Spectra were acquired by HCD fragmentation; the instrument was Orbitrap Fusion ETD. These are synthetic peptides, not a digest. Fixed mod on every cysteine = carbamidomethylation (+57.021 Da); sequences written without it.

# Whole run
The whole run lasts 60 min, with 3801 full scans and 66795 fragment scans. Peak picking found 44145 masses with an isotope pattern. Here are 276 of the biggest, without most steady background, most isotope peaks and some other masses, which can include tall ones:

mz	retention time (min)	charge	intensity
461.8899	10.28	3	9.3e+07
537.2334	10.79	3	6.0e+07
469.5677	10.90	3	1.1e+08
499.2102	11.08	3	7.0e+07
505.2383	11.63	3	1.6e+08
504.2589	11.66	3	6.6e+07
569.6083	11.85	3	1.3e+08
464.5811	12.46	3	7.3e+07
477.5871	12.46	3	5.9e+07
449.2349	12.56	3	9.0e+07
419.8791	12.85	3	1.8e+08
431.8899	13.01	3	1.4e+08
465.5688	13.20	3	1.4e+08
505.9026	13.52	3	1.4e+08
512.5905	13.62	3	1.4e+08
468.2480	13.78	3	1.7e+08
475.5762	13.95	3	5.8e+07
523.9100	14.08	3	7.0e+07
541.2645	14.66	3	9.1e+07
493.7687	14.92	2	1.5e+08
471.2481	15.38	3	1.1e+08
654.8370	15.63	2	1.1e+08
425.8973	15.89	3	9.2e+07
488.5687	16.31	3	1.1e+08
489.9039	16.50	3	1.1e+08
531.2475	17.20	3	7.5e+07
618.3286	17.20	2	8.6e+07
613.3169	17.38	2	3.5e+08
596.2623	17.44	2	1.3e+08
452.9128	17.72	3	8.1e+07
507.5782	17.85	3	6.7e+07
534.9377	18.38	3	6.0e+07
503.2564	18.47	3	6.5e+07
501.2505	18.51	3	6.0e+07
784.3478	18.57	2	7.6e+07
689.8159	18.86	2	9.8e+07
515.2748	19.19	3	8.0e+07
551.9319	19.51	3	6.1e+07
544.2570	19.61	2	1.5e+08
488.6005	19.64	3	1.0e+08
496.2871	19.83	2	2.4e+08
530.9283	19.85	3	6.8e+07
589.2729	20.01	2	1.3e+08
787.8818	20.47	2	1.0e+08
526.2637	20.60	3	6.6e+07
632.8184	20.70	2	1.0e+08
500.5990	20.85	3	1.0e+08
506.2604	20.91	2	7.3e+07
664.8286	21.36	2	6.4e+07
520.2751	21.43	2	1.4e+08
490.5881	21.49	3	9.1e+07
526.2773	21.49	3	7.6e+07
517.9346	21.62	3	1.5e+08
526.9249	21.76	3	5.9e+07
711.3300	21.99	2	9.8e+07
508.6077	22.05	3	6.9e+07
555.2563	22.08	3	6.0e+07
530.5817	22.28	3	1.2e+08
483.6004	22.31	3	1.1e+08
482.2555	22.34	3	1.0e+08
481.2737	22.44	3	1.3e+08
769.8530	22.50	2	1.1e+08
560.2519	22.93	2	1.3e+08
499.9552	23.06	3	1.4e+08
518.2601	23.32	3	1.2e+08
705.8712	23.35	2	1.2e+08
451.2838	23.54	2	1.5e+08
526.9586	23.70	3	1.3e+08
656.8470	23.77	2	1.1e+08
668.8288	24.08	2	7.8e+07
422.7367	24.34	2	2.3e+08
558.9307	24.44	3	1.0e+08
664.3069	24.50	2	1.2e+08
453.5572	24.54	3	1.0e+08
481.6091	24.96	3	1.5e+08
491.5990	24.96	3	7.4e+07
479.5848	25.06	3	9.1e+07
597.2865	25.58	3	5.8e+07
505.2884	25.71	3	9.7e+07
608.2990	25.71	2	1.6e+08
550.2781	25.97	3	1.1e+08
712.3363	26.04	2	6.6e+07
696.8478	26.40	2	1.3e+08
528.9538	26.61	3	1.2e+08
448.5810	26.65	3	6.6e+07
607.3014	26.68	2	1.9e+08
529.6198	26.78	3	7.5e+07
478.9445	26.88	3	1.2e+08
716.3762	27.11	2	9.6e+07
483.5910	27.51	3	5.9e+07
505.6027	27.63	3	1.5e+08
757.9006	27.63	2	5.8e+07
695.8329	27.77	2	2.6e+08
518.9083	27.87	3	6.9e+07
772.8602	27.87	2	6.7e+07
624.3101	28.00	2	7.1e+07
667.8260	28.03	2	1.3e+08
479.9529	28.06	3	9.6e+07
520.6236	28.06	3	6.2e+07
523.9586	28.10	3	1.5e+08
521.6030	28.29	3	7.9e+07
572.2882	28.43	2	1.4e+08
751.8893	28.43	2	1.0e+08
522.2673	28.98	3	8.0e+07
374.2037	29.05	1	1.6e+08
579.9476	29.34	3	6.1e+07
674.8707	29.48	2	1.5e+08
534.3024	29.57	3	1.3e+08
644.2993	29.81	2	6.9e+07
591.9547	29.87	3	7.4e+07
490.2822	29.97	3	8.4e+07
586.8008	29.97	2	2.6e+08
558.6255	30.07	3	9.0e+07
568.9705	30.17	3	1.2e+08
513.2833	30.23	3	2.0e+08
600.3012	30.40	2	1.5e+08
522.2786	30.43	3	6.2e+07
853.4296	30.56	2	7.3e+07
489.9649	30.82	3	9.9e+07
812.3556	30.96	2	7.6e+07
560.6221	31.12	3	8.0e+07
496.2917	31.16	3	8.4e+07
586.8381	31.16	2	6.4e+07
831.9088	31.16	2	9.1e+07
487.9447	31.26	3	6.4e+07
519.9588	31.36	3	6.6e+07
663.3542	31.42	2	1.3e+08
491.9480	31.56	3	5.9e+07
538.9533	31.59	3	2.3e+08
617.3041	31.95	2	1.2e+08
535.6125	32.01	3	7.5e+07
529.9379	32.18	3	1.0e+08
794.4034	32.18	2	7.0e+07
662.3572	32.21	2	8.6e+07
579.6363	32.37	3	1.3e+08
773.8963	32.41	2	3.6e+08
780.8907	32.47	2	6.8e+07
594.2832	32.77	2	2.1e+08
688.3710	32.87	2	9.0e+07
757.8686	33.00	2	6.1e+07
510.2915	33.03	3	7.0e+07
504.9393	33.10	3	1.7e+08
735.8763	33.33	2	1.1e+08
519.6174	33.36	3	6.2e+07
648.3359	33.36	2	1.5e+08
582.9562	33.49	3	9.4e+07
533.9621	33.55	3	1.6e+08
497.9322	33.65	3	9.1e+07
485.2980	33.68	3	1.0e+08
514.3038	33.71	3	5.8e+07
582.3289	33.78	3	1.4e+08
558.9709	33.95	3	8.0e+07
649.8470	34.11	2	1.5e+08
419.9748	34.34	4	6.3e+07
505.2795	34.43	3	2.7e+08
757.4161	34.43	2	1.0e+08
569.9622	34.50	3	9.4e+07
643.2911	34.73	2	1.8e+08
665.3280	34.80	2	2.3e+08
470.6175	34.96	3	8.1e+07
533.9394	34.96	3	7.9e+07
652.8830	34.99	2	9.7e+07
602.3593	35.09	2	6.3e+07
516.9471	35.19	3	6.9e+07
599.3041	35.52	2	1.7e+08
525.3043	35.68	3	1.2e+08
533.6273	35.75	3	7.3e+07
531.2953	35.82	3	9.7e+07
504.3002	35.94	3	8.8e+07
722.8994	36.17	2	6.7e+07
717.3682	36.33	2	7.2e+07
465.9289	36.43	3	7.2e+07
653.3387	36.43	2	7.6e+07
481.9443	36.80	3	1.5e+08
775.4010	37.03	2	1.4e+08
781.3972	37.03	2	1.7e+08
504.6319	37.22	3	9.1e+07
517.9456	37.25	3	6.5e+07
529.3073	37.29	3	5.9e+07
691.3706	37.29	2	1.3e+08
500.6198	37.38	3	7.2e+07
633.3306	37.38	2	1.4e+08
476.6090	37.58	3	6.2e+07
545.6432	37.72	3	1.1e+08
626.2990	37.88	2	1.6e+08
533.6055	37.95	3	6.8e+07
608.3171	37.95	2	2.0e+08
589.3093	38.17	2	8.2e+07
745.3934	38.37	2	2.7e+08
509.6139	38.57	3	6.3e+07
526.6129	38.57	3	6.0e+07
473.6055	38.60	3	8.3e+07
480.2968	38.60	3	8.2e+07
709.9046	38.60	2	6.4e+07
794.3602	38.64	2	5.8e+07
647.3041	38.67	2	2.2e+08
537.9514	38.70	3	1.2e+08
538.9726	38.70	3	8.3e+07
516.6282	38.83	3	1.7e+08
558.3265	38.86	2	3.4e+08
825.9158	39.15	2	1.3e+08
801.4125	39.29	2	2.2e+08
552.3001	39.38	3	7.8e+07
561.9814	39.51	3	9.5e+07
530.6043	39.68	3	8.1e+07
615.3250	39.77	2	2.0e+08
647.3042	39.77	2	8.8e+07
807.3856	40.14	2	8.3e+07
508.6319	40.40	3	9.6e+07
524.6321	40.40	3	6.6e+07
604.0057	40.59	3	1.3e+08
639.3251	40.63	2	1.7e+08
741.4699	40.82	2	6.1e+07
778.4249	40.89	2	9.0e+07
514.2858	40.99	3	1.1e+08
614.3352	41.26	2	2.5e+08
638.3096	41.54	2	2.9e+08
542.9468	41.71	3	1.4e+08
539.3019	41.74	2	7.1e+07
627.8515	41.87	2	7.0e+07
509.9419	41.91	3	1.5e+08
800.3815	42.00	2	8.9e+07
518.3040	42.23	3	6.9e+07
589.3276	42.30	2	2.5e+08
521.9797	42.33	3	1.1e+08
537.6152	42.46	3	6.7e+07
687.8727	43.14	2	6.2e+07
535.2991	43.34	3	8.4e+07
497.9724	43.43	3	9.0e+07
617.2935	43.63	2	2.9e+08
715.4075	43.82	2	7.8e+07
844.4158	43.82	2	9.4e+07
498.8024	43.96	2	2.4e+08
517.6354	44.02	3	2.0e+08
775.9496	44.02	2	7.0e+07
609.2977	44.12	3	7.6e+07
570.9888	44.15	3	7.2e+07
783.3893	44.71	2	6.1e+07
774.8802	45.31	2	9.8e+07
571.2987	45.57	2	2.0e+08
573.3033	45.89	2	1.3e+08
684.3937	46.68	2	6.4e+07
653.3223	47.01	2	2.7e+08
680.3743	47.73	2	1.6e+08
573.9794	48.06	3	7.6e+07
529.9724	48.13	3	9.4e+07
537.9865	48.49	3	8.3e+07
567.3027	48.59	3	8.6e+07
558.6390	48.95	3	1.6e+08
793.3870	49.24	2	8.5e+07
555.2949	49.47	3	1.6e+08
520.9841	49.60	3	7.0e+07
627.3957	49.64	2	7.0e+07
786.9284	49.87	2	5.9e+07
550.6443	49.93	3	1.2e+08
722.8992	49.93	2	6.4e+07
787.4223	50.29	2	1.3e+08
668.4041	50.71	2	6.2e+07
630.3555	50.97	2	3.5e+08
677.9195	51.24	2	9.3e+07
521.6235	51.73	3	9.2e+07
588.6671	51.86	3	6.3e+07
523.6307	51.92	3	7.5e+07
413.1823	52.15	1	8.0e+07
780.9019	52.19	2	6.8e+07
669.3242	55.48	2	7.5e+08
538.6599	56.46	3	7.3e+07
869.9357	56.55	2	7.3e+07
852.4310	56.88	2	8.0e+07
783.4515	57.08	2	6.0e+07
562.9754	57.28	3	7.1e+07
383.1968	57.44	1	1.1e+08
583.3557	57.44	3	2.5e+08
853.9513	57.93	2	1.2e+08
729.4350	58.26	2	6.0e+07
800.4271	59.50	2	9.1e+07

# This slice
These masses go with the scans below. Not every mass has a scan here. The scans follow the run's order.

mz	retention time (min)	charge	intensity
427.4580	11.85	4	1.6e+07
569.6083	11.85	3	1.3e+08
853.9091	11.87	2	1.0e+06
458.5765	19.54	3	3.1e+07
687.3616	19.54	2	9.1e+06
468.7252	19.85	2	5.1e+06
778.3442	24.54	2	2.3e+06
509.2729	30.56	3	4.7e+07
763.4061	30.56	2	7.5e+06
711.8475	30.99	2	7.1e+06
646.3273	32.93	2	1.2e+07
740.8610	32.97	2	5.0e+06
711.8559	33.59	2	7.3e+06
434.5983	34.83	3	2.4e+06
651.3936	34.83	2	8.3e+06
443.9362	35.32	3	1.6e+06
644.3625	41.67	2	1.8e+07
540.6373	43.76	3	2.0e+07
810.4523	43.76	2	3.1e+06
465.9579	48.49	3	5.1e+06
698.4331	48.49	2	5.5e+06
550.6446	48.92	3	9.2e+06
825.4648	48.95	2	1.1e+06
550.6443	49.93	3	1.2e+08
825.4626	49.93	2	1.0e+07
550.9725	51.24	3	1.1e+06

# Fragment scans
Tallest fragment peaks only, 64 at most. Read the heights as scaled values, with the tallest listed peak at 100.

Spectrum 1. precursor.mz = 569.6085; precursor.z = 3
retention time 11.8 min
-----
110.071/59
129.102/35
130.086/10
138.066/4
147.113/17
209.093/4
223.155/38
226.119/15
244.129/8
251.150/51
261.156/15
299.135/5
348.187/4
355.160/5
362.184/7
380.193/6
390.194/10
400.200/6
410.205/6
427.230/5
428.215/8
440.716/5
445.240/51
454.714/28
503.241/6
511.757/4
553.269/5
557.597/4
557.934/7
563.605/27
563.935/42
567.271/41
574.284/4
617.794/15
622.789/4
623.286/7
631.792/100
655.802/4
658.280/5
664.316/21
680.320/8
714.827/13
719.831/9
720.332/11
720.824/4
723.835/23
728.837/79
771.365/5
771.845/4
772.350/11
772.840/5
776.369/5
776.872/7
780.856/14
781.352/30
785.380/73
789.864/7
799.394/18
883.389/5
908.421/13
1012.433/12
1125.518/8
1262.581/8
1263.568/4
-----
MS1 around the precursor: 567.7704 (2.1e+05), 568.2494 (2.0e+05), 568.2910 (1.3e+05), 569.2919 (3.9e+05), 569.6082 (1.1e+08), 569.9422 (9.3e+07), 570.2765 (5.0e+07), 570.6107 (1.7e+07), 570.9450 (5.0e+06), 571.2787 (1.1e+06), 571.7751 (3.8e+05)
Rank 1: HLEQRDEPQEPSNK
Match probability: 0.99
Other contenders: n/a
Identified fragments:
mz,ion
147.113,y1
261.156,y2
348.187,y3
445.240,y4
574.284,y5
799.394,y7
400.200,y7++
664.316,y11++
728.837,y12++
785.380,y13++
251.150,b2
380.193,b3
390.194,b6++
908.421,b7
454.714,b7++
503.241,b8++
567.271,b9++
1262.581,b10
631.792,b10++
680.320,b11++
723.835,b12++
780.856,b13++
129.102,y1-H2O
130.086,y1-NH3
244.129,y2-NH3
427.230,y4-H2O
428.215,y4-NH3
655.802,y11-NH3++
719.831,y12-H2O++
776.369,y13-H2O++
776.872,y13-NH3++
362.184,b3-H2O
622.789,b10-H2O++
714.827,b12-H2O++
771.845,b13-H2O++
772.350,b13-NH3++
223.155,a2
563.605,parent-H2O+++
563.935,parent-NH3+++
226.119,internal PQ
299.135,internal PSN
355.160,internal EPQ
110.071,imm(H)
720.332,y12-H2O++ isotope
720.824,y12-H2O++ 2nd isotope
772.840,b13-NH3++ isotope
1263.568,b10 isotope

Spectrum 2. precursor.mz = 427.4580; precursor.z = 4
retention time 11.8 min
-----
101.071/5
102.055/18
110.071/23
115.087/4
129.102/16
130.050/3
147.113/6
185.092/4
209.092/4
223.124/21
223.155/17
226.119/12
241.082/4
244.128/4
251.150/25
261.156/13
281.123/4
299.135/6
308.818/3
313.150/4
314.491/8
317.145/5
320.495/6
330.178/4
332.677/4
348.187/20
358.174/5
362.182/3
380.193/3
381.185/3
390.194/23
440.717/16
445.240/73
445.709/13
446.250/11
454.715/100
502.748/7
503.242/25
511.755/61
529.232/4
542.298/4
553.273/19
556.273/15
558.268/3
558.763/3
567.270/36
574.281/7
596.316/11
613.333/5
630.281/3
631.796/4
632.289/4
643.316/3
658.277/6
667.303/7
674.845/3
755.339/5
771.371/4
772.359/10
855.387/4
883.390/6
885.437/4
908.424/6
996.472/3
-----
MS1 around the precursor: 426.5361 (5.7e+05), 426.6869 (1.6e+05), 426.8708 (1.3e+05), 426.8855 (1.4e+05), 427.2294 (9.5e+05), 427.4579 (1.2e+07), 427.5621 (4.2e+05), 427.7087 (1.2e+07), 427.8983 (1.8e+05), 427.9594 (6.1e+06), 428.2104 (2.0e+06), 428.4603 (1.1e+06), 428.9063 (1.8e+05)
The same neutral mass as scan 1, at another charge and at about the same time. Recurring here: scan 1's b8++, b9++, b10++, y1, y2, y3, y4 and y5.
Rank 1: HLEQRDEPQEPSNK
Match probability: 0.99
Other contenders: n/a
Identified fragments:
mz,ion
147.113,y1
261.156,y2
348.187,y3
445.240,y4
223.124,y4++
574.281,y5
251.150,b2
380.193,b3
332.677,b5++
390.194,b6++
908.424,b7
454.715,b7++
503.242,b8++
567.270,b9++
631.796,b10++
129.102,y1-H2O
244.128,y2-NH3
330.178,y3-H2O
556.273,y5-H2O
362.182,b3-H2O
381.185,b6-H2O++
445.709,b7-H2O++
558.268,b9-H2O++
223.155,a2
185.092,internal PS
226.119,internal PQ
281.123,internal PSN-H2O
299.135,internal PSN
529.232,internal EQRD
101.071,imm(Q)
102.055,imm(E)
110.071,imm(H)
446.250,y4 isotope
558.763,b9-H2O++ isotope
632.289,b10++ isotope

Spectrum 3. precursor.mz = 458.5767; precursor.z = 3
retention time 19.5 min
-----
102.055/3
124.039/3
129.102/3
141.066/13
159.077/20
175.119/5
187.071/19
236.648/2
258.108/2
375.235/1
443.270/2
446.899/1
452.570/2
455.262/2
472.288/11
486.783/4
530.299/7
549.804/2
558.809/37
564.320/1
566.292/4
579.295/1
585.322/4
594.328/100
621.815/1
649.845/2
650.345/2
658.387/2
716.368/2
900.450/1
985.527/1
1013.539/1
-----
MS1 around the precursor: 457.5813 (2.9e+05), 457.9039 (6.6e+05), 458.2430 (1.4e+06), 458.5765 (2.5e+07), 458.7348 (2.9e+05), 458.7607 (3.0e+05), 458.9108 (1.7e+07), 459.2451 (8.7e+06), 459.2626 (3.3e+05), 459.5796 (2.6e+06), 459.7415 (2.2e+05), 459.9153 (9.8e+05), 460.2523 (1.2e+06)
Rank 1: GEAGSSARSVPSIR
Match probability: 0.99
Other contenders: n/a
Identified fragments:
mz,ion
175.119,y1
375.235,y3
472.288,y4
236.648,y4++
658.387,y6
443.270,y8++
486.783,y9++
530.299,y10++
558.809,y11++
594.328,y12++
187.071,b2
258.108,b3
455.262,y4-NH3
549.804,y11-H2O++
585.322,y12-H2O++
649.845,y13-H2O++
159.077,a2
452.570,parent-H2O+++
102.055,imm(E)
650.345,y13-H2O++ isotope

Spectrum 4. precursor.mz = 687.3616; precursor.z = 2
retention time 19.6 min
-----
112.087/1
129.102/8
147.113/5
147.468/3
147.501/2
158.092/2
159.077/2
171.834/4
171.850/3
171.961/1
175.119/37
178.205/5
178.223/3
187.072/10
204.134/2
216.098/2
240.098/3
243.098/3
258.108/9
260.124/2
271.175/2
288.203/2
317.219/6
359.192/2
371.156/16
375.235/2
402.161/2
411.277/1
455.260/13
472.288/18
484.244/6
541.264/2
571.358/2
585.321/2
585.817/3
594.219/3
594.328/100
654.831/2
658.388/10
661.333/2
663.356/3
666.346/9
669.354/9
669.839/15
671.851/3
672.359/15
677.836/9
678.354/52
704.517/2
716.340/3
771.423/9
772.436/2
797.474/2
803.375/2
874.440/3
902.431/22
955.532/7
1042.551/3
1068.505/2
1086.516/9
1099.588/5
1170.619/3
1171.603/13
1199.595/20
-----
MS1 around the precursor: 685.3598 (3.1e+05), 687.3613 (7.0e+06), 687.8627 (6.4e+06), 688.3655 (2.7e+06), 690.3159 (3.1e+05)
Same neutral mass as scan 3, at another charge and at about the same time. Recurring here: that scan's b2, b3, y1, y3, y4, y6 and y12++.
Rank 1: GEAGSSARSVPSIR
Match probability: 0.99
Other contenders: n/a
Identified fragments:
mz,ion
175.119,y1
288.203,y2
375.235,y3
472.288,y4
571.358,y5
658.388,y6
594.328,y12++
187.072,b2
258.108,b3
402.161,b5
902.431,b10
1086.516,b12
1199.595,b13
158.092,y1-NH3
271.175,y2-NH3
455.260,y4-NH3
955.532,y9-NH3
1099.588,y11-NH3
1170.619,y12-NH3
585.321,y12-H2O++
585.817,y12-NH3++
240.098,b3-H2O
1068.505,b12-H2O
159.077,a2
874.440,a10
1171.603,a13
678.354,parent-H2O++
216.098,internal AGS
112.087,imm(R-NH3)

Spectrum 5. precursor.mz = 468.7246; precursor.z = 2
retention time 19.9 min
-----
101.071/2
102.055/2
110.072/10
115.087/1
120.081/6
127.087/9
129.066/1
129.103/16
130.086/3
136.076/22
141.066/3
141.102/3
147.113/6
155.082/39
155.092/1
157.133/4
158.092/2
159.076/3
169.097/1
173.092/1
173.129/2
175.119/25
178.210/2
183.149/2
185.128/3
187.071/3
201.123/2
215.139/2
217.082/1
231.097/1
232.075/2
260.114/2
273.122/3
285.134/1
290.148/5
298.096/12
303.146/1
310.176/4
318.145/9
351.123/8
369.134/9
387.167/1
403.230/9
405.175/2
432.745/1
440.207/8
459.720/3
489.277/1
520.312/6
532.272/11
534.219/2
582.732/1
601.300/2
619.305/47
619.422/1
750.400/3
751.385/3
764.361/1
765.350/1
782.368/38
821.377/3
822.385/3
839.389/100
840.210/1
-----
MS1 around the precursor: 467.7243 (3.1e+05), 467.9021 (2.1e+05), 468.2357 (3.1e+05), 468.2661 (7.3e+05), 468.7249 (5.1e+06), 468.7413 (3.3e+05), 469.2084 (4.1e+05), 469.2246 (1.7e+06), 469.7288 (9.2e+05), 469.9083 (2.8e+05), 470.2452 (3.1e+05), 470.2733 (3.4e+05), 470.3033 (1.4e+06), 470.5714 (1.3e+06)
Rank 1: PGYSEIDR
Match probability: 0.99
Other contenders: n/a
Identified fragments:
mz,ion
175.119,y1
290.148,y2
403.230,y3
532.272,y4
619.305,y5
782.368,y6
839.389,y7
155.082,b2
318.145,b3
405.175,b4
534.219,b5
158.092,y1-NH3
273.122,y2-NH3
601.300,y5-H2O
764.361,y6-H2O
821.377,y7-H2O
387.167,b4-H2O
127.087,a2
459.720,parent-H2O++
217.082,internal SE
102.055,imm(E)
136.076,imm(Y)
822.385,y7-H2O isotope

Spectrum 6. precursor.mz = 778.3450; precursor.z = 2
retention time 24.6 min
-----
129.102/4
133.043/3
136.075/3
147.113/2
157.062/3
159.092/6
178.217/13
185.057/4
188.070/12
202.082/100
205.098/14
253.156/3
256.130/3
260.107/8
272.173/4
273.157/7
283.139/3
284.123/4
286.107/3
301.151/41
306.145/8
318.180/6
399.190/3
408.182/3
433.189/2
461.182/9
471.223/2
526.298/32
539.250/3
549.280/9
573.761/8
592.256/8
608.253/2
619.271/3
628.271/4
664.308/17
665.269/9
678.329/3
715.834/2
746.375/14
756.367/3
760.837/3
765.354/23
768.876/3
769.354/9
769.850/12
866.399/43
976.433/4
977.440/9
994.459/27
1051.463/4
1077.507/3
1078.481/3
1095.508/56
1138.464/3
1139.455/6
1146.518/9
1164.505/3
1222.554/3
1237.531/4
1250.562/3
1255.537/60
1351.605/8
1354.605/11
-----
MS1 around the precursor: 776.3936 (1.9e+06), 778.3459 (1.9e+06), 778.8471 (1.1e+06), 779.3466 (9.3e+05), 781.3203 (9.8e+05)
Rank 1: SNVCTQTTDRSTW
Match probability: 0.99
Other contenders: n/a
Identified fragments:
mz,ion
205.098,y1
306.145,y2
549.280,y4
664.308,y5
765.354,y6
866.399,y7
994.459,y8
1095.508,y9
1255.537,y10
628.271,y10++
1354.605,y11
202.082,b2
301.151,b3
461.182,b4
977.440,y8-NH3
1077.507,y9-H2O
1078.481,y9-NH3
539.250,y9-H2O++
1237.531,y10-H2O
619.271,y10-H2O++
185.057,b2-NH3
283.139,b3-H2O
284.123,b3-NH3
273.157,a3
433.189,a4
260.107,internal VC
133.043,imm(C(cam))
159.092,imm(W)

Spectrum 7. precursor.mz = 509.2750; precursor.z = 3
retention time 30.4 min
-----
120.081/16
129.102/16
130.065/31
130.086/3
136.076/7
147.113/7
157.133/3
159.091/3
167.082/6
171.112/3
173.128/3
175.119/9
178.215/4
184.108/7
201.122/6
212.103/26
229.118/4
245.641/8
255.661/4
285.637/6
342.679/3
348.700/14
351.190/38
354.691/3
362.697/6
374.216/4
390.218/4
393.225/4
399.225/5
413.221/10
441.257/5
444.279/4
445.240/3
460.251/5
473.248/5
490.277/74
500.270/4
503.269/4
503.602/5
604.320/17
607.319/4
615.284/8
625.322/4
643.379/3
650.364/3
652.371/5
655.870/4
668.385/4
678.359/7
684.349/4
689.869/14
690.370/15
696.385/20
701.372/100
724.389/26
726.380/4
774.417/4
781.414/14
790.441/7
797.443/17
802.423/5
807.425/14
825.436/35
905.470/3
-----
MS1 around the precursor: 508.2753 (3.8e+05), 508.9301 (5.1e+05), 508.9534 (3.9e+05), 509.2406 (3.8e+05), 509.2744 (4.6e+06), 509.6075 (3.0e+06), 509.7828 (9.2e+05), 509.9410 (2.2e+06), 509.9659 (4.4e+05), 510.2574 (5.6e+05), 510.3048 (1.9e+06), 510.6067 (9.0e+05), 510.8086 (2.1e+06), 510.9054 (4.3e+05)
Rank 1: VARGGPWTPNPAFR
Match probability: 0.99
Other contenders: n/a
Identified fragments:
mz,ion
175.119,y1
393.225,y3
490.277,y4
245.641,y4++
604.320,y5
701.372,y6
351.190,y6++
802.423,y7
171.112,b2
441.257,b5
724.389,b7
362.697,b7++
825.436,b8
413.221,b8++
473.248,y4-NH3
684.349,y6-NH3
342.679,y6-NH3++
184.108,b4-NH3++
807.425,b8-H2O
905.470,b9-NH3
696.385,a7
797.443,a8
503.269,parent-H2O+++
212.103,internal PN
120.081,imm(F)
159.091,imm(W)
503.602,parent-H2O+++ isotope

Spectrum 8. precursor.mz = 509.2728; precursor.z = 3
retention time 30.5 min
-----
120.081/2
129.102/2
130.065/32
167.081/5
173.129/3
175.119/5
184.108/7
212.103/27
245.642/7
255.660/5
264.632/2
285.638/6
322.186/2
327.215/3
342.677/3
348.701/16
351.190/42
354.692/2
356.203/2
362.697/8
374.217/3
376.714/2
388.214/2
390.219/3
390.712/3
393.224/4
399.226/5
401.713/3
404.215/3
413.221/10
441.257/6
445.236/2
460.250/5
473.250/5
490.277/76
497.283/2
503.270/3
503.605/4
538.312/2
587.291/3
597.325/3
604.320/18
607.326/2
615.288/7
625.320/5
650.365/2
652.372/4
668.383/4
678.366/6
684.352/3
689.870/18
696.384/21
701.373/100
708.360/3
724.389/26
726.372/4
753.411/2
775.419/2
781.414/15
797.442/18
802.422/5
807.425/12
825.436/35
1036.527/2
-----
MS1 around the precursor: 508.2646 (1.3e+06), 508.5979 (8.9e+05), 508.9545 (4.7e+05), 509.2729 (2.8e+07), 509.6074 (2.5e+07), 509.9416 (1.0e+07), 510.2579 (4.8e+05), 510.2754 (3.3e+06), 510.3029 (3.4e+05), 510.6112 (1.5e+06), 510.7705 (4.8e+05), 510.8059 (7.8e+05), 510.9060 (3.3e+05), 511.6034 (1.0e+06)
The same precursor as scan 7 and at about the same time. Recurring here: that scan's y1, y3, y4, y4++, y5, y6, y6++ and y7.
Rank 1: VARGGPWTPNPAFR
Match probability: 0.99
Other contenders: n/a
Identified fragments:
mz,ion
175.119,y1
322.186,y2
393.224,y3
490.277,y4
245.642,y4++
604.320,y5
701.373,y6
351.190,y6++
802.422,y7
401.713,y7++
327.215,b3
441.257,b5
538.312,b6
724.389,b7
362.697,b7++
825.436,b8
413.221,b8++
1036.527,b10
473.250,y4-NH3
587.291,y5-NH3
684.352,y6-NH3
342.677,y6-NH3++
184.108,b4-NH3++
807.425,b8-H2O
404.215,b8-H2O++
696.384,a7
797.442,a8
503.270,parent-H2O+++
212.103,internal PN
120.081,imm(F)
503.605,parent-H2O+++ isotope

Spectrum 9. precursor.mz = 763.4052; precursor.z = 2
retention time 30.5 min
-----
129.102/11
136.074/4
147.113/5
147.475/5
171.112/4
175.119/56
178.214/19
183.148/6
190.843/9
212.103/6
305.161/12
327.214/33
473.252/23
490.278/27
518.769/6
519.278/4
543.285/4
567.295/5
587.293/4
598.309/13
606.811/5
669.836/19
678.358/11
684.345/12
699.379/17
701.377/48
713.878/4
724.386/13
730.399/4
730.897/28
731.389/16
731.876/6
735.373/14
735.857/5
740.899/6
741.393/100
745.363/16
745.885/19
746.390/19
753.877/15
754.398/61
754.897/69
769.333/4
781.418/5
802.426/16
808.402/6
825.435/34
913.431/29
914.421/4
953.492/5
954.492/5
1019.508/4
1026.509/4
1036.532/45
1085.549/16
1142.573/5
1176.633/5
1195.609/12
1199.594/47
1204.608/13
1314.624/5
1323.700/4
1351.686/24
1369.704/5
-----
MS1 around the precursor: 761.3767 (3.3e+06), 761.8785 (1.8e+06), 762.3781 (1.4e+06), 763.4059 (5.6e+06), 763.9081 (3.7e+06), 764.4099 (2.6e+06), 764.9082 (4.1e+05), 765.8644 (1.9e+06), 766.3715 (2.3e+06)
The same neutral mass as scan 8, at another charge and at about the same time. Recurring here: that scan's b3, b7, b8, b10, y1, y4, y6 and y7.
Rank 1: VARGGPWTPNPAFR
Match probability: 0.99
Other contenders: n/a
Identified fragments:
mz,ion
175.119,y1
490.278,y4
701.377,y6
802.426,y7
1085.549,y9
543.285,y9++
1142.573,y10
1199.594,y11
678.358,y12++
713.878,y13++
171.112,b2
327.214,b3
724.386,b7
825.435,b8
1036.532,b10
518.769,b10++
567.295,b11++
1204.608,b12
1351.686,b13
305.161,y2-NH3
473.252,y4-NH3
587.293,y5-NH3
684.345,y6-NH3
669.836,y12-NH3++
808.402,b8-NH3
1019.508,b10-NH3
1176.633,a12
1323.700,a13
754.398,parent-H2O++
754.897,parent-NH3++
212.103,internal PN
519.278,b10++ isotope

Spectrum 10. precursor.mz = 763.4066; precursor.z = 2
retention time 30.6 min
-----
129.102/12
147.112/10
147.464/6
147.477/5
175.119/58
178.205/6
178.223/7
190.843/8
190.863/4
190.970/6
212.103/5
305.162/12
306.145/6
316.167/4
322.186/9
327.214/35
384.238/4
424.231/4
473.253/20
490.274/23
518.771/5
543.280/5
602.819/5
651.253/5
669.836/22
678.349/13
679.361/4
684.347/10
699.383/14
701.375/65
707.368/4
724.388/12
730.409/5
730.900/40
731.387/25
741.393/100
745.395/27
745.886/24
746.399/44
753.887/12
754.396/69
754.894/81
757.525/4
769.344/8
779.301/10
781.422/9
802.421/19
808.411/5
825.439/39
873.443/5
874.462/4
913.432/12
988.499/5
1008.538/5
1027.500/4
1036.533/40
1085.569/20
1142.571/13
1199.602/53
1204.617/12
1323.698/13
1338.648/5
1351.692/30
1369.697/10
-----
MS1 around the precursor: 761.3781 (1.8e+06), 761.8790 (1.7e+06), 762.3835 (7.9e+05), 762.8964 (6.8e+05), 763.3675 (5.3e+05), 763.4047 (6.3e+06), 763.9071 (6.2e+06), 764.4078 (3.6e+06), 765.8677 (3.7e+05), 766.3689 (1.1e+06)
The same neutral mass as scan 8, in a different charge state and at about the same time. Shared peaks include that scan's b7, b8, b10, y1, y2, y4, y6 and y7.
Rank 1: VARGGPWTPNPAFR
Match probability: 0.99
Other contenders: n/a
Identified fragments:
mz,ion
175.119,y1
322.186,y2
490.274,y4
701.375,y6
802.421,y7
988.499,y8
1085.569,y9
543.280,y9++
1142.571,y10
1199.602,y11
678.349,y12++
327.214,b3
384.238,b4
724.388,b7
825.439,b8
1036.533,b10
518.771,b10++
1204.617,b12
602.819,b12++
1351.692,b13
305.162,y2-NH3
473.253,y4-NH3
684.347,y6-NH3
1338.648,y12-NH3
669.836,y12-NH3++
424.231,b5-NH3
707.368,b7-NH3
808.411,b8-NH3
1008.538,a10
1323.698,a13
754.396,parent-H2O++
754.894,parent-NH3++
212.103,internal PN
316.167,internal PAF

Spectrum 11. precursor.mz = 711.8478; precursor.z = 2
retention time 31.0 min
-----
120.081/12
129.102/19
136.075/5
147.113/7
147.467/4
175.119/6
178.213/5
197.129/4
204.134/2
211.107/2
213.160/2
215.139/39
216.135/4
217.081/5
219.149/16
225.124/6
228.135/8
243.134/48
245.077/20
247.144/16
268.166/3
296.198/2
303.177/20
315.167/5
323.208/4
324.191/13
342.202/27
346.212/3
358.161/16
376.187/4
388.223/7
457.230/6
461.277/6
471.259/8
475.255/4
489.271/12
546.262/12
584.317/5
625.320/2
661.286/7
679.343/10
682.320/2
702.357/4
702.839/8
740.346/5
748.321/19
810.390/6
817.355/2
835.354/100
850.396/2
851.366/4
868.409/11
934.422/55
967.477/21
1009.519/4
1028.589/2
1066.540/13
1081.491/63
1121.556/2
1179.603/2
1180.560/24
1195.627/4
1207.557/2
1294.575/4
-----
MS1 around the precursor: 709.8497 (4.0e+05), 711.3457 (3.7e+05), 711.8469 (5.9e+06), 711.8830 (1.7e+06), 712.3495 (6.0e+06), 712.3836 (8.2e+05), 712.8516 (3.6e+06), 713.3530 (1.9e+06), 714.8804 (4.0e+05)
Rank 1: EIVFVSSDQDQR
Match probability: 0.99
Other contenders: n/a
Identified fragments:
mz,ion
175.119,y1
303.177,y2
546.262,y4
661.286,y5
748.321,y6
835.354,y7
934.422,y8
1081.491,y9
1180.560,y10
243.134,b2
342.202,b3
489.271,b4
225.124,b2-H2O
324.191,b3-H2O
471.259,b4-H2O
215.139,a2
461.277,a4
702.839,parent-H2O++
213.160,internal IV
219.149,internal VF-CO
247.144,internal VF
346.212,internal VFV
120.081,imm(F)

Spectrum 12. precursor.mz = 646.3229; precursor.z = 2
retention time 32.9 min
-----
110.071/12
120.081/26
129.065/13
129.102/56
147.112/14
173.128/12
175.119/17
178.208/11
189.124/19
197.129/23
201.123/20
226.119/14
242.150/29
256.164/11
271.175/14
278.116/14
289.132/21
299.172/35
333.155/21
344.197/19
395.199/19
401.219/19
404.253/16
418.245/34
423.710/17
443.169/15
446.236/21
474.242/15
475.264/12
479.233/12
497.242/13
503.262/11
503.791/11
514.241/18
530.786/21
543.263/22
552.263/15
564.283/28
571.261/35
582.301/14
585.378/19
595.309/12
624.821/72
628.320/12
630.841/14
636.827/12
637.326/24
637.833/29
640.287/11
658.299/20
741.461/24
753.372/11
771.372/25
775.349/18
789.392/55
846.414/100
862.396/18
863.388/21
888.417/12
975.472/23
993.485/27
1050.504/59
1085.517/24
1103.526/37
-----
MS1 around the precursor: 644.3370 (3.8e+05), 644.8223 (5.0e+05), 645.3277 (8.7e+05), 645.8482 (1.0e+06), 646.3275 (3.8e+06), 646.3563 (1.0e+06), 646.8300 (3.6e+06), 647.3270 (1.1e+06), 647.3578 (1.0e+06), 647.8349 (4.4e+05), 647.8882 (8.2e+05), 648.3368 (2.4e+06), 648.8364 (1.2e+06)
Rank 1: no reliable match

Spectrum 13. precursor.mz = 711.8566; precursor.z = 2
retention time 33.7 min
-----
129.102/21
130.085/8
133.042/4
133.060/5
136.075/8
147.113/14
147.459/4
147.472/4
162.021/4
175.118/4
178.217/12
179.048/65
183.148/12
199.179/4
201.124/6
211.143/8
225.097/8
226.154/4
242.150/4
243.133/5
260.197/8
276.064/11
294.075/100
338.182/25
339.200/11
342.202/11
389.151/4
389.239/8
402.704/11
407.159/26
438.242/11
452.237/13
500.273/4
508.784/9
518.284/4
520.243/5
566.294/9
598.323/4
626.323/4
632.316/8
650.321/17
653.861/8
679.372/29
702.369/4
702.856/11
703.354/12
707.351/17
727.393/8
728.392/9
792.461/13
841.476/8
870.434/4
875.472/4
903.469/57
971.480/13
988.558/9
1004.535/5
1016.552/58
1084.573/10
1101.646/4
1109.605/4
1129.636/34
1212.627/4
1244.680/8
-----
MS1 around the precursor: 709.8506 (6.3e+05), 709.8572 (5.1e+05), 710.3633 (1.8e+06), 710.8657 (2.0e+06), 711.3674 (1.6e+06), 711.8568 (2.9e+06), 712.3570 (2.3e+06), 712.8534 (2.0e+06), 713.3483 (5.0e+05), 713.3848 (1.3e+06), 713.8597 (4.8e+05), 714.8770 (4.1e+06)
Rank 1: SHLPSQGPVIIDC
Match probability: 0.99
Other contenders: n/a
Identified fragments:
mz,ion
179.048,y1
294.075,y2
407.159,y3
520.243,y4
225.097,b2
338.182,b3
650.321,b6
707.351,b7
402.704,b8++
903.469,b9
452.237,b9++
1016.552,b10
508.784,b10++
1129.636,b11
276.064,y2-H2O
389.151,y3-H2O
632.316,b6-H2O
875.472,a9
988.558,a10
1101.646,a11
702.856,parent-H2O++
183.148,internal LP-CO
211.143,internal LP
342.202,internal IID
566.294,internal PSQGPV
133.042,imm(C(cam))
703.354,parent-H2O++ isotope

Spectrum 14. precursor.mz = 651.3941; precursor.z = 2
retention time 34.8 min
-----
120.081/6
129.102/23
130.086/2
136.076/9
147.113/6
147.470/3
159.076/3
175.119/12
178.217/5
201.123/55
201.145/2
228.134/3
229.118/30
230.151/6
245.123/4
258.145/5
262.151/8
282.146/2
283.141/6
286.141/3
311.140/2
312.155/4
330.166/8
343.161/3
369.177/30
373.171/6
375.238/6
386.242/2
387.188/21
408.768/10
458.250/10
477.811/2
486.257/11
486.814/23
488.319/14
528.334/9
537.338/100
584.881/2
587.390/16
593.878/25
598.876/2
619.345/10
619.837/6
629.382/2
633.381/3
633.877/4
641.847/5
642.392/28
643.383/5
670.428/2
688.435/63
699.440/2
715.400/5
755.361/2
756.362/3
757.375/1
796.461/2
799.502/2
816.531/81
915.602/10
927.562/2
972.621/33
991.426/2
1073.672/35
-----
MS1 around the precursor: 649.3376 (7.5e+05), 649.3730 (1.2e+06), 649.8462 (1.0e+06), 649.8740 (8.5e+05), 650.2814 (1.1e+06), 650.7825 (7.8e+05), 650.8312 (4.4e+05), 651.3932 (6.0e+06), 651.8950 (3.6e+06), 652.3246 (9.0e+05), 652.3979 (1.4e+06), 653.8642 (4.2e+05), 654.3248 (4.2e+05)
Rank 1: DITGVKTVLISR
Match probability: 0.99
Other contenders: n/a
Identified fragments:
mz,ion
175.119,y1
262.151,y2
375.238,y3
488.319,y4
587.390,y5
688.435,y6
816.531,y7
408.768,y7++
915.602,y8
972.621,y9
486.814,y9++
1073.672,y10
537.338,y10++
593.878,y11++
229.118,b2
330.166,b3
387.188,b4
486.257,b5
715.400,b7
245.123,y2-NH3
670.428,y6-H2O
799.502,y7-NH3
477.811,y9-H2O++
528.334,y10-H2O++
312.155,b3-H2O
369.177,b4-H2O
796.461,b8-H2O
201.123,a2
642.392,parent-H2O++
159.076,internal TG
230.151,internal KT
258.145,internal TGV
386.242,internal TGVK

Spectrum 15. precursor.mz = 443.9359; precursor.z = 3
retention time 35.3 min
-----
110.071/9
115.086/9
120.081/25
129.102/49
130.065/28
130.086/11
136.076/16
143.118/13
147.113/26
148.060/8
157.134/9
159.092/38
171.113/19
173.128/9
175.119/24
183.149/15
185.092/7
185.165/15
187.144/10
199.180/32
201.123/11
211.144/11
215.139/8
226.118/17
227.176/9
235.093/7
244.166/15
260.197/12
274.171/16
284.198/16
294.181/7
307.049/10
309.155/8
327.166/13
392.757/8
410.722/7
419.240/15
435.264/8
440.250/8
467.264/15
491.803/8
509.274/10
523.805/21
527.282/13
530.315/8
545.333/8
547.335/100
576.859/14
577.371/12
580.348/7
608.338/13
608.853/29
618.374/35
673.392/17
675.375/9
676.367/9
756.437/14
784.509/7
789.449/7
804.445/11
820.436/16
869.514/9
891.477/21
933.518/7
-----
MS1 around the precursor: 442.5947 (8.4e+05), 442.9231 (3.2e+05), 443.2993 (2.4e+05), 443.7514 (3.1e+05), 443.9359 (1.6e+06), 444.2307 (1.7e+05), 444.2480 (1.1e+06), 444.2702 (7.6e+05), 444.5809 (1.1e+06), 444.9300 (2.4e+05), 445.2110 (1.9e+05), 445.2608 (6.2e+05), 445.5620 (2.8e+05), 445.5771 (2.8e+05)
Rank 1: LGLLIM[Oxidation]QERIK
Match probability: 0.99
Other contenders: n/a
Identified fragments:
mz,ion
147.113,y1
260.197,y2
820.436,y6
410.722,y6++
933.518,y7
467.264,y7++
523.805,y8++
580.348,y9++
608.853,y10++
171.113,b2
284.198,b3
129.102,y1-H2O
130.086,y1-NH3
756.437,y6-CH4SO
869.514,y7-CH4SO
435.264,y7-CH4SO++
491.803,y8-CH4SO++
576.859,y10-CH4SO++
143.118,a2

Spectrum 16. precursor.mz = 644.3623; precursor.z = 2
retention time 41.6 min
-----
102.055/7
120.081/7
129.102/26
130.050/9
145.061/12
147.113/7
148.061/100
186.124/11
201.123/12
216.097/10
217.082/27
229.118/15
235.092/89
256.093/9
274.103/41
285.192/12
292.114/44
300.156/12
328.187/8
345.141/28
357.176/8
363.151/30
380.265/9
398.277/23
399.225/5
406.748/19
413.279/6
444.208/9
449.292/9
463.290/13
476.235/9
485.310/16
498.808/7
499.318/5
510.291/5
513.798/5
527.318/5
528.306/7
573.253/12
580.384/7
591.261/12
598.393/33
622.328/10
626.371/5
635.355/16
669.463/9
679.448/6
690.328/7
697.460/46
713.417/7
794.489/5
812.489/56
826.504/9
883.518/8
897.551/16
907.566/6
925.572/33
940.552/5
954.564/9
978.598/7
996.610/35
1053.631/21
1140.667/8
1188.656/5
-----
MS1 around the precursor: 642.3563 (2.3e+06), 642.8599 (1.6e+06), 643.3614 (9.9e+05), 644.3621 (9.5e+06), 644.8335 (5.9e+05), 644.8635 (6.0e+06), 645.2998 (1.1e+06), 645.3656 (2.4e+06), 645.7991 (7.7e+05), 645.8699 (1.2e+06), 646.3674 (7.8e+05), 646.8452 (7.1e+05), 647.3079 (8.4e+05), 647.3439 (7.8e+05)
Rank 1: VGKLSLVDLAGSE
Match probability: 0.99
Other contenders: n/a
Identified fragments:
mz,ion
148.061,y1
235.092,y2
292.114,y3
363.151,y4
476.235,y5
591.261,y6
690.328,y7
1188.656,y12
285.192,b3
398.277,b4
485.310,b5
598.393,b6
697.460,b7
812.489,b8
406.748,b8++
925.572,b9
463.290,b9++
996.610,b10
498.808,b10++
1053.631,b11
527.318,b11++
1140.667,b12
130.050,y1-H2O
217.082,y2-H2O
274.103,y3-H2O
345.141,y4-H2O
573.253,y6-H2O
380.265,b4-H2O
580.384,b6-H2O
679.448,b7-H2O
907.566,b9-H2O
978.598,b10-H2O
129.102,a2
669.463,a7
635.355,parent-H2O++
145.061,internal GS
186.124,internal GK
201.123,internal LS
216.097,internal AGS
229.118,internal DL
300.156,internal DLA
328.187,internal LVD
357.176,internal DLAG
399.225,internal VDLA
413.279,internal LSLV
102.055,imm(E)
499.318,b10++ isotope

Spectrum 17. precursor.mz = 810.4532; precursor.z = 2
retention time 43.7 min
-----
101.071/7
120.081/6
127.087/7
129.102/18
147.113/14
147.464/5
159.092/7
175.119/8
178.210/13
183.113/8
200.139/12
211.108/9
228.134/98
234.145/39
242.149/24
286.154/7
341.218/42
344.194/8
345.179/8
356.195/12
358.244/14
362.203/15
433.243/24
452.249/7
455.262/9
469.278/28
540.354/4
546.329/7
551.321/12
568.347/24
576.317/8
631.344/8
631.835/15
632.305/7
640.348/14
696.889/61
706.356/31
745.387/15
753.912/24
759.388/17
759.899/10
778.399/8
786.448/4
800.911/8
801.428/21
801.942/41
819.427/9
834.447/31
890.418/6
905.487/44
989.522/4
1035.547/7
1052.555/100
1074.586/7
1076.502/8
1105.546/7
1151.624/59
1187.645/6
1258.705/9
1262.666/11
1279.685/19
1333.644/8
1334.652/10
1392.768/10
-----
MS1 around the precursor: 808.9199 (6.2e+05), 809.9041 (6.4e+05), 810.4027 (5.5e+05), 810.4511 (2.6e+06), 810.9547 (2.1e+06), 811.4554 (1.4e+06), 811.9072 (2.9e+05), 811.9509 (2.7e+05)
Rank 1: LNLQVFAKCLAQSK
Match probability: 0.99
Other contenders: n/a
Identified fragments:
mz,ion
147.113,y1
234.145,y2
362.203,y3
433.243,y4
546.329,y5
706.356,y6
834.447,y7
905.487,y8
1052.555,y9
1151.624,y10
576.317,y10++
1279.685,y11
640.348,y11++
1392.768,y12
696.889,y12++
753.912,y13++
228.134,b2
341.218,b3
469.278,b4
568.347,b5
786.448,b7
1074.586,b9
1187.645,b10
1258.705,b11
129.102,y1-H2O
344.194,y3-H2O
345.179,y3-NH3
1035.547,y9-NH3
1262.666,y11-NH3
631.344,y11-H2O++
631.835,y11-NH3++
745.387,y13-NH3++
211.108,b2-NH3
452.249,b4-NH3
551.321,b5-NH3
200.139,a2
540.354,a5
801.942,parent-NH3++
242.149,internal LQ
356.195,internal NLQ
455.262,internal NLQV
101.071,imm(Q)
120.081,imm(F)

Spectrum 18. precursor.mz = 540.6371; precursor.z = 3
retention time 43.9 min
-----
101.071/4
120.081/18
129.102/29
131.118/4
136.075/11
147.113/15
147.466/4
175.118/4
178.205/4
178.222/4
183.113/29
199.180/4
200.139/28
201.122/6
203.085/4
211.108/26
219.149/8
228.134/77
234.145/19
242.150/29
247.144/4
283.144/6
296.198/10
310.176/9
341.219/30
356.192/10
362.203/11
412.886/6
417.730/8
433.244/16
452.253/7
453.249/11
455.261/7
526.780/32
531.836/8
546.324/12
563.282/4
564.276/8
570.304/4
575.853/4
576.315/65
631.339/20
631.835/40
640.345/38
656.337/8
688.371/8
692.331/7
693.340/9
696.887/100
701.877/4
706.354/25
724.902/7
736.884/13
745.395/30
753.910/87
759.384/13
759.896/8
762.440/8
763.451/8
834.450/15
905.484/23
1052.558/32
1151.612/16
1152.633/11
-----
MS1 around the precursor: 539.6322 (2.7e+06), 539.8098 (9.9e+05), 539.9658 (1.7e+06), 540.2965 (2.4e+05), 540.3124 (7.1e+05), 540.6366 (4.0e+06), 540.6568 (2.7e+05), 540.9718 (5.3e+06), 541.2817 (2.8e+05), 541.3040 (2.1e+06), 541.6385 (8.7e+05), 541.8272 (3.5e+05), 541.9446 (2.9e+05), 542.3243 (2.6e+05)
Same neutral mass as scan 17, in a different charge state and at about the same time. The peaks in common include that scan's y7, y8, y9, y10, y10++, y11++, y12++ and y13++.
Rank 1: LNLQVFAKCLAQSK
Match probability: 0.99
Other contenders: n/a
Identified fragments:
mz,ion
147.113,y1
234.145,y2
362.203,y3
433.244,y4
546.324,y5
706.354,y6
834.450,y7
417.730,y7++
905.484,y8
453.249,y8++
1052.558,y9
526.780,y9++
1151.612,y10
576.315,y10++
640.345,y11++
696.887,y12++
753.910,y13++
228.134,b2
341.219,b3
129.102,y1-H2O
631.339,y11-H2O++
631.835,y11-NH3++
745.395,y13-NH3++
211.108,b2-NH3
452.253,b4-NH3
200.139,a2
219.149,internal VF-CO
242.150,internal LQ
247.144,internal VF
356.192,internal NLQ
455.261,internal NLQV
101.071,imm(Q)
120.081,imm(F)
1152.633,y10 isotope

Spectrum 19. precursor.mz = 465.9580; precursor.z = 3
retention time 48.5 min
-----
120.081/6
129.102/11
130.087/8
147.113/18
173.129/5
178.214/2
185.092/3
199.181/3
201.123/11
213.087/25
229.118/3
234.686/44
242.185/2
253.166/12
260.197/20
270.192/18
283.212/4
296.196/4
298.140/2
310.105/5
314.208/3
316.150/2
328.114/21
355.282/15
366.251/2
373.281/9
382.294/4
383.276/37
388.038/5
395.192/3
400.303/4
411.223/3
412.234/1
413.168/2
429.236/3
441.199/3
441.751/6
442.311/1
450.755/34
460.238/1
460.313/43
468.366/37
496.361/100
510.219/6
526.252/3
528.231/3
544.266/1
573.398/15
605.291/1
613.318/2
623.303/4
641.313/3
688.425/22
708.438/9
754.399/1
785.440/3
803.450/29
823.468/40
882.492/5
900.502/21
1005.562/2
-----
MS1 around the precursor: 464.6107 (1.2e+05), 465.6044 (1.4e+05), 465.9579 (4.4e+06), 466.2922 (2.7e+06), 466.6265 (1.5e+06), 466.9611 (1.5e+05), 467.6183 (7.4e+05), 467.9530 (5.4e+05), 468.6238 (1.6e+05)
Rank 1: LRLIPDDLSLLK
Match probability: 0.99
Other contenders: n/a
Identified fragments:
mz,ion
147.113,y1
260.197,y2
373.281,y3
460.313,y4
573.398,y5
688.425,y6
803.450,y7
900.502,y8
450.755,y8++
270.192,b2
383.276,b3
496.361,b4
708.438,b6
823.468,b7
412.234,b7++
129.102,y1-H2O
130.087,y1-NH3
242.185,y2-H2O
785.440,y7-H2O
882.492,y8-H2O
441.751,y8-H2O++
253.166,b2-NH3
366.251,b3-NH3
355.282,a3
468.366,a4
173.129,internal LS-CO
185.092,internal PD-CO
201.123,internal LS
213.087,internal PD
229.118,internal DL
296.196,internal LSL-H2O
298.140,internal DLS-H2O
314.208,internal LSL
316.150,internal DLS
328.114,internal PDD
429.236,internal DLSL
441.199,internal IPDD
528.231,internal PDDLS
641.313,internal PDDLSL

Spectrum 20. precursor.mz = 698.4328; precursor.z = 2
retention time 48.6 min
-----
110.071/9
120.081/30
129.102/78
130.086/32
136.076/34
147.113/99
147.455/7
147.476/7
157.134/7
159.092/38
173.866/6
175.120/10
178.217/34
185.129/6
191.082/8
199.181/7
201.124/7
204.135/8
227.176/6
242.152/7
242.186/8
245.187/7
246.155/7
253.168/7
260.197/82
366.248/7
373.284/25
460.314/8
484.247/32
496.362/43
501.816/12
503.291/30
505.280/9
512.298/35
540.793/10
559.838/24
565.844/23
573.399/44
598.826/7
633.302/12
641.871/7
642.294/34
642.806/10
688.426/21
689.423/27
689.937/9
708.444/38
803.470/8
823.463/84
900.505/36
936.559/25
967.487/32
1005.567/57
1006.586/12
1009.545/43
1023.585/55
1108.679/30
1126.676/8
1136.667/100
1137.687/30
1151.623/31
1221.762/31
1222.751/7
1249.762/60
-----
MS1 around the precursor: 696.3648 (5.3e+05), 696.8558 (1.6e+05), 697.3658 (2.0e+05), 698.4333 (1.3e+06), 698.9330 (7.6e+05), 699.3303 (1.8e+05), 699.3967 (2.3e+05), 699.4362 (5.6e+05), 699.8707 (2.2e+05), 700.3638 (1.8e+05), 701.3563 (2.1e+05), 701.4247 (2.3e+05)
Same neutral mass as scan 19, in a different charge state and at about the same time. Shared peaks include that scan's b7, y1, y2, y3, y4, y5, y6 and y8.
Rank 1: LRLIPDDLSLLK
Match probability: 0.99
Other contenders: n/a
Identified fragments:
mz,ion
147.113,y1
260.197,y2
373.284,y3
460.314,y4
573.399,y5
688.426,y6
900.505,y8
1126.676,y10
496.362,b4
708.444,b6
823.463,b7
936.559,b8
1023.585,b9
512.298,b9++
1136.667,b10
1249.762,b11
129.102,y1-H2O
130.086,y1-NH3
242.186,y2-H2O
1108.679,y10-H2O
253.168,b2-NH3
366.248,b3-NH3
1005.567,b9-H2O
503.291,b9-H2O++
559.838,b10-H2O++
1221.762,a11
689.423,parent-H2O++
199.181,internal LI-CO
201.124,internal LS
227.176,internal LI
1006.586,b9-H2O isotope
1137.687,b10 isotope
1222.751,a11 isotope

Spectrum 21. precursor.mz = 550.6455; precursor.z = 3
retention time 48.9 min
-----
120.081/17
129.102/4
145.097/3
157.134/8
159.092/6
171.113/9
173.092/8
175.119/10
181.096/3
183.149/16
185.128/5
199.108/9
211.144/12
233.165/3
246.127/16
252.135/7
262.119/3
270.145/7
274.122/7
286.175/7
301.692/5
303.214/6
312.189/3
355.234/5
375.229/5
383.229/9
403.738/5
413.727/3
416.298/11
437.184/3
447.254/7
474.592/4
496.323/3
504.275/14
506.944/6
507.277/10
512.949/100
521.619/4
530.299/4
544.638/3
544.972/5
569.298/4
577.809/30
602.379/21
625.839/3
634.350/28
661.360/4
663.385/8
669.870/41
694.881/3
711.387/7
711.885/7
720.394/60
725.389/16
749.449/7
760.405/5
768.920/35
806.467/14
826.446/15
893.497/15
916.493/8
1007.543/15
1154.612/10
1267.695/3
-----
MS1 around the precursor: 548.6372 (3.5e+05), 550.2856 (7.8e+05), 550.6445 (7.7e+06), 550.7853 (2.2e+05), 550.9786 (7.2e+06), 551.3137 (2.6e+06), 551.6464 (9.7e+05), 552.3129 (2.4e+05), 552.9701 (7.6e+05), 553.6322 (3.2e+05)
Rank 1: LPTALFNSGFWLKR
Match probability: 0.99
Other contenders: n/a
Identified fragments:
mz,ion
175.119,y1
303.214,y2
416.298,y3
602.379,y4
301.692,y4++
749.449,y5
375.229,y5++
806.467,y6
403.738,y6++
893.497,y7
447.254,y7++
1007.543,y8
504.275,y8++
1154.612,y9
577.809,y9++
1267.695,y10
634.350,y10++
669.870,y11++
720.394,y12++
768.920,y13++
512.949,y13+++
211.144,b2
312.189,b3
383.229,b4
569.298,y9-NH3++
625.839,y10-NH3++
661.360,y11-NH3++
711.387,y12-H2O++
711.885,y12-NH3++
760.405,y13-NH3++
826.446,b8-H2O
183.149,a2
355.234,a4
544.638,parent-H2O+++
544.972,parent-NH3+++
145.097,internal TA-CO
157.134,internal AL-CO
171.113,internal PT-CO
173.092,internal TA
181.096,internal PT-H2O
185.128,internal AL
199.108,internal PT
252.135,internal PTA-H2O
262.119,internal FN
270.145,internal PTA
286.175,internal TAL
530.299,internal PTALF
120.081,imm(F)
159.092,imm(W)

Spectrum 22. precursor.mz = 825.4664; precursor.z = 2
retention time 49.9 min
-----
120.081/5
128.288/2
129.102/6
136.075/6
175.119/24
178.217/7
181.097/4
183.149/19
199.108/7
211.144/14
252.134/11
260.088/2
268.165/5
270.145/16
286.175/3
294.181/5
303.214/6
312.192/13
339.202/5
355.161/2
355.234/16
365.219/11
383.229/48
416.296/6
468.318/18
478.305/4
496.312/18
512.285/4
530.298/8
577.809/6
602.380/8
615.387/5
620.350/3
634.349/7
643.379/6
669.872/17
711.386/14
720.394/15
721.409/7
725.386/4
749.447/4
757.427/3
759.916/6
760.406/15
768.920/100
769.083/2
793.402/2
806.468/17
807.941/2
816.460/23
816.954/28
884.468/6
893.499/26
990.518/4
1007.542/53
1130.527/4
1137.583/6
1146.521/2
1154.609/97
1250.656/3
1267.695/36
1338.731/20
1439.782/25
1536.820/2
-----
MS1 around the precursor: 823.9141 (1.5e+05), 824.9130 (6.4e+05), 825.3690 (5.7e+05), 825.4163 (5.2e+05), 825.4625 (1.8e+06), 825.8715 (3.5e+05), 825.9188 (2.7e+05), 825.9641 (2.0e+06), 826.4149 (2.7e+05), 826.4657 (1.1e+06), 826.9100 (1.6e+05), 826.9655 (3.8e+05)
The same neutral mass as scan 21, in a different charge state. Recurring here: that scan's y8, y9, y9++, y10, y10++, y11++, y12++ and y13++.
Rank 1: LPTALFNSGFWLKR
Match probability: 0.99
Other contenders: n/a
Identified fragments:
mz,ion
175.119,y1
303.214,y2
416.296,y3
602.380,y4
749.447,y5
806.468,y6
893.499,y7
1007.542,y8
1154.609,y9
577.809,y9++
1267.695,y10
634.349,y10++
1338.731,y11
669.872,y11++
1439.782,y12
720.394,y12++
1536.820,y13
768.920,y13++
211.144,b2
312.192,b3
383.229,b4
496.312,b5
643.379,b6
757.427,b7
990.518,y8-NH3
1137.583,y9-NH3
711.386,y12-H2O++
759.916,y13-H2O++
760.406,y13-NH3++
294.181,b3-H2O
365.219,b4-H2O
478.305,b5-H2O
183.149,a2
355.234,a4
468.318,a5
615.387,a6
816.460,parent-H2O++
816.954,parent-NH3++
181.097,internal PT-H2O
199.108,internal PT
252.134,internal PTA-H2O
268.165,internal TAL-H2O
270.145,internal PTA
286.175,internal TAL
530.298,internal PTALF
120.081,imm(F)

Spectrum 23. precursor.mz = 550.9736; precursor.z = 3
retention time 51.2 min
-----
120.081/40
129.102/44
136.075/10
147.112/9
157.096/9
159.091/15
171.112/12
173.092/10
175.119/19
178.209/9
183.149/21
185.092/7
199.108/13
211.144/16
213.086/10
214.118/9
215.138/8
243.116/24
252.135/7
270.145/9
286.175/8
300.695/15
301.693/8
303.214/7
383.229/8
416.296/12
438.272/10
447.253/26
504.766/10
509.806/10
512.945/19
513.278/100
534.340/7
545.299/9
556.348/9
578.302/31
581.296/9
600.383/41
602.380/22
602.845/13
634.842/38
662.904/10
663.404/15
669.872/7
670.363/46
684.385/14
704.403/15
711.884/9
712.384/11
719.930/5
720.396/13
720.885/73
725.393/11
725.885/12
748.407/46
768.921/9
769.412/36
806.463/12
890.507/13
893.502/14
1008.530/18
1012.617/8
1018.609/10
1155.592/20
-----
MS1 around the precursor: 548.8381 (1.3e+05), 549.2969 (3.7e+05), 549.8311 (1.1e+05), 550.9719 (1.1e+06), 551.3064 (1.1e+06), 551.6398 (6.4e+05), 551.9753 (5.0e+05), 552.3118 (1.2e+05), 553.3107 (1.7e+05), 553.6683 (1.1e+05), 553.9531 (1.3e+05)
Against scan 22, the neutral mass is about 0.98 Da heavier. Shared peaks include that scan's b2, b4, y1, y2, y3, y4, y6 and y7. Moved by the same mass, divided by the ion's charge: scan 22's y8 to 1008.530, y9 to 1155.592, y9++ to 578.302, y10++ to 634.842, y11++ to 670.363.
Rank 1: LPTALFN[Deamidated]SGFWLKR
Match probability: 0.99
Other contenders: n/a
Identified fragments:
mz,ion
175.119,y1
303.214,y2
416.296,y3
602.380,y4
301.693,y4++
806.463,y6
893.502,y7
447.253,y7++
1008.530,y8
504.766,y8++
1155.592,y9
578.302,y9++
634.842,y10++
670.363,y11++
720.885,y12++
769.412,y13++
513.278,y13+++
211.144,b2
383.229,b4
711.884,y12-H2O++
183.149,a2
545.299,parent-NH3+++
171.112,internal PT-CO
173.092,internal TA
199.108,internal PT
252.135,internal PTA-H2O
270.145,internal PTA
286.175,internal TAL
120.081,imm(F)
159.091,imm(W)
712.384,y12-H2O++ isotope

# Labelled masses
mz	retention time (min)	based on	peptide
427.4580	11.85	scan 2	HLEQRDEPQEPSNK
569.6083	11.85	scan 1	HLEQRDEPQEPSNK
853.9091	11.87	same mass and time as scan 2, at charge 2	HLEQRDEPQEPSNK
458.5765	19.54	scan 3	GEAGSSARSVPSIR
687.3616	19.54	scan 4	GEAGSSARSVPSIR
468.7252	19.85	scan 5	PGYSEIDR
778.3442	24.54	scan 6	SNVCTQTTDRSTW
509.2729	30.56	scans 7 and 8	VARGGPWTPNPAFR
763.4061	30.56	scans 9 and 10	VARGGPWTPNPAFR
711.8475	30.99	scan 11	EIVFVSSDQDQR
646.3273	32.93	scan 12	unknown
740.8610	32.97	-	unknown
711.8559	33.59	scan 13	SHLPSQGPVIIDC
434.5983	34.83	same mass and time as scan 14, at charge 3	DITGVKTVLISR
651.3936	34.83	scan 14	DITGVKTVLISR
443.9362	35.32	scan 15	LGLLIM[Oxidation]QERIK
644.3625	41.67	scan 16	VGKLSLVDLAGSE
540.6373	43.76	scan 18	LNLQVFAKCLAQSK
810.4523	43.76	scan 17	LNLQVFAKCLAQSK
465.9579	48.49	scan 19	LRLIPDDLSLLK
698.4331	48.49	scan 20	LRLIPDDLSLLK
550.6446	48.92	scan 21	LPTALFNSGFWLKR
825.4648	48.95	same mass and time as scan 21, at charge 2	LPTALFNSGFWLKR
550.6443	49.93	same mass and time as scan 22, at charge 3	LPTALFNSGFWLKR
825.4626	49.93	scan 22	LPTALFNSGFWLKR
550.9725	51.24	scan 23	LPTALFN[Deamidated]SGFWLKR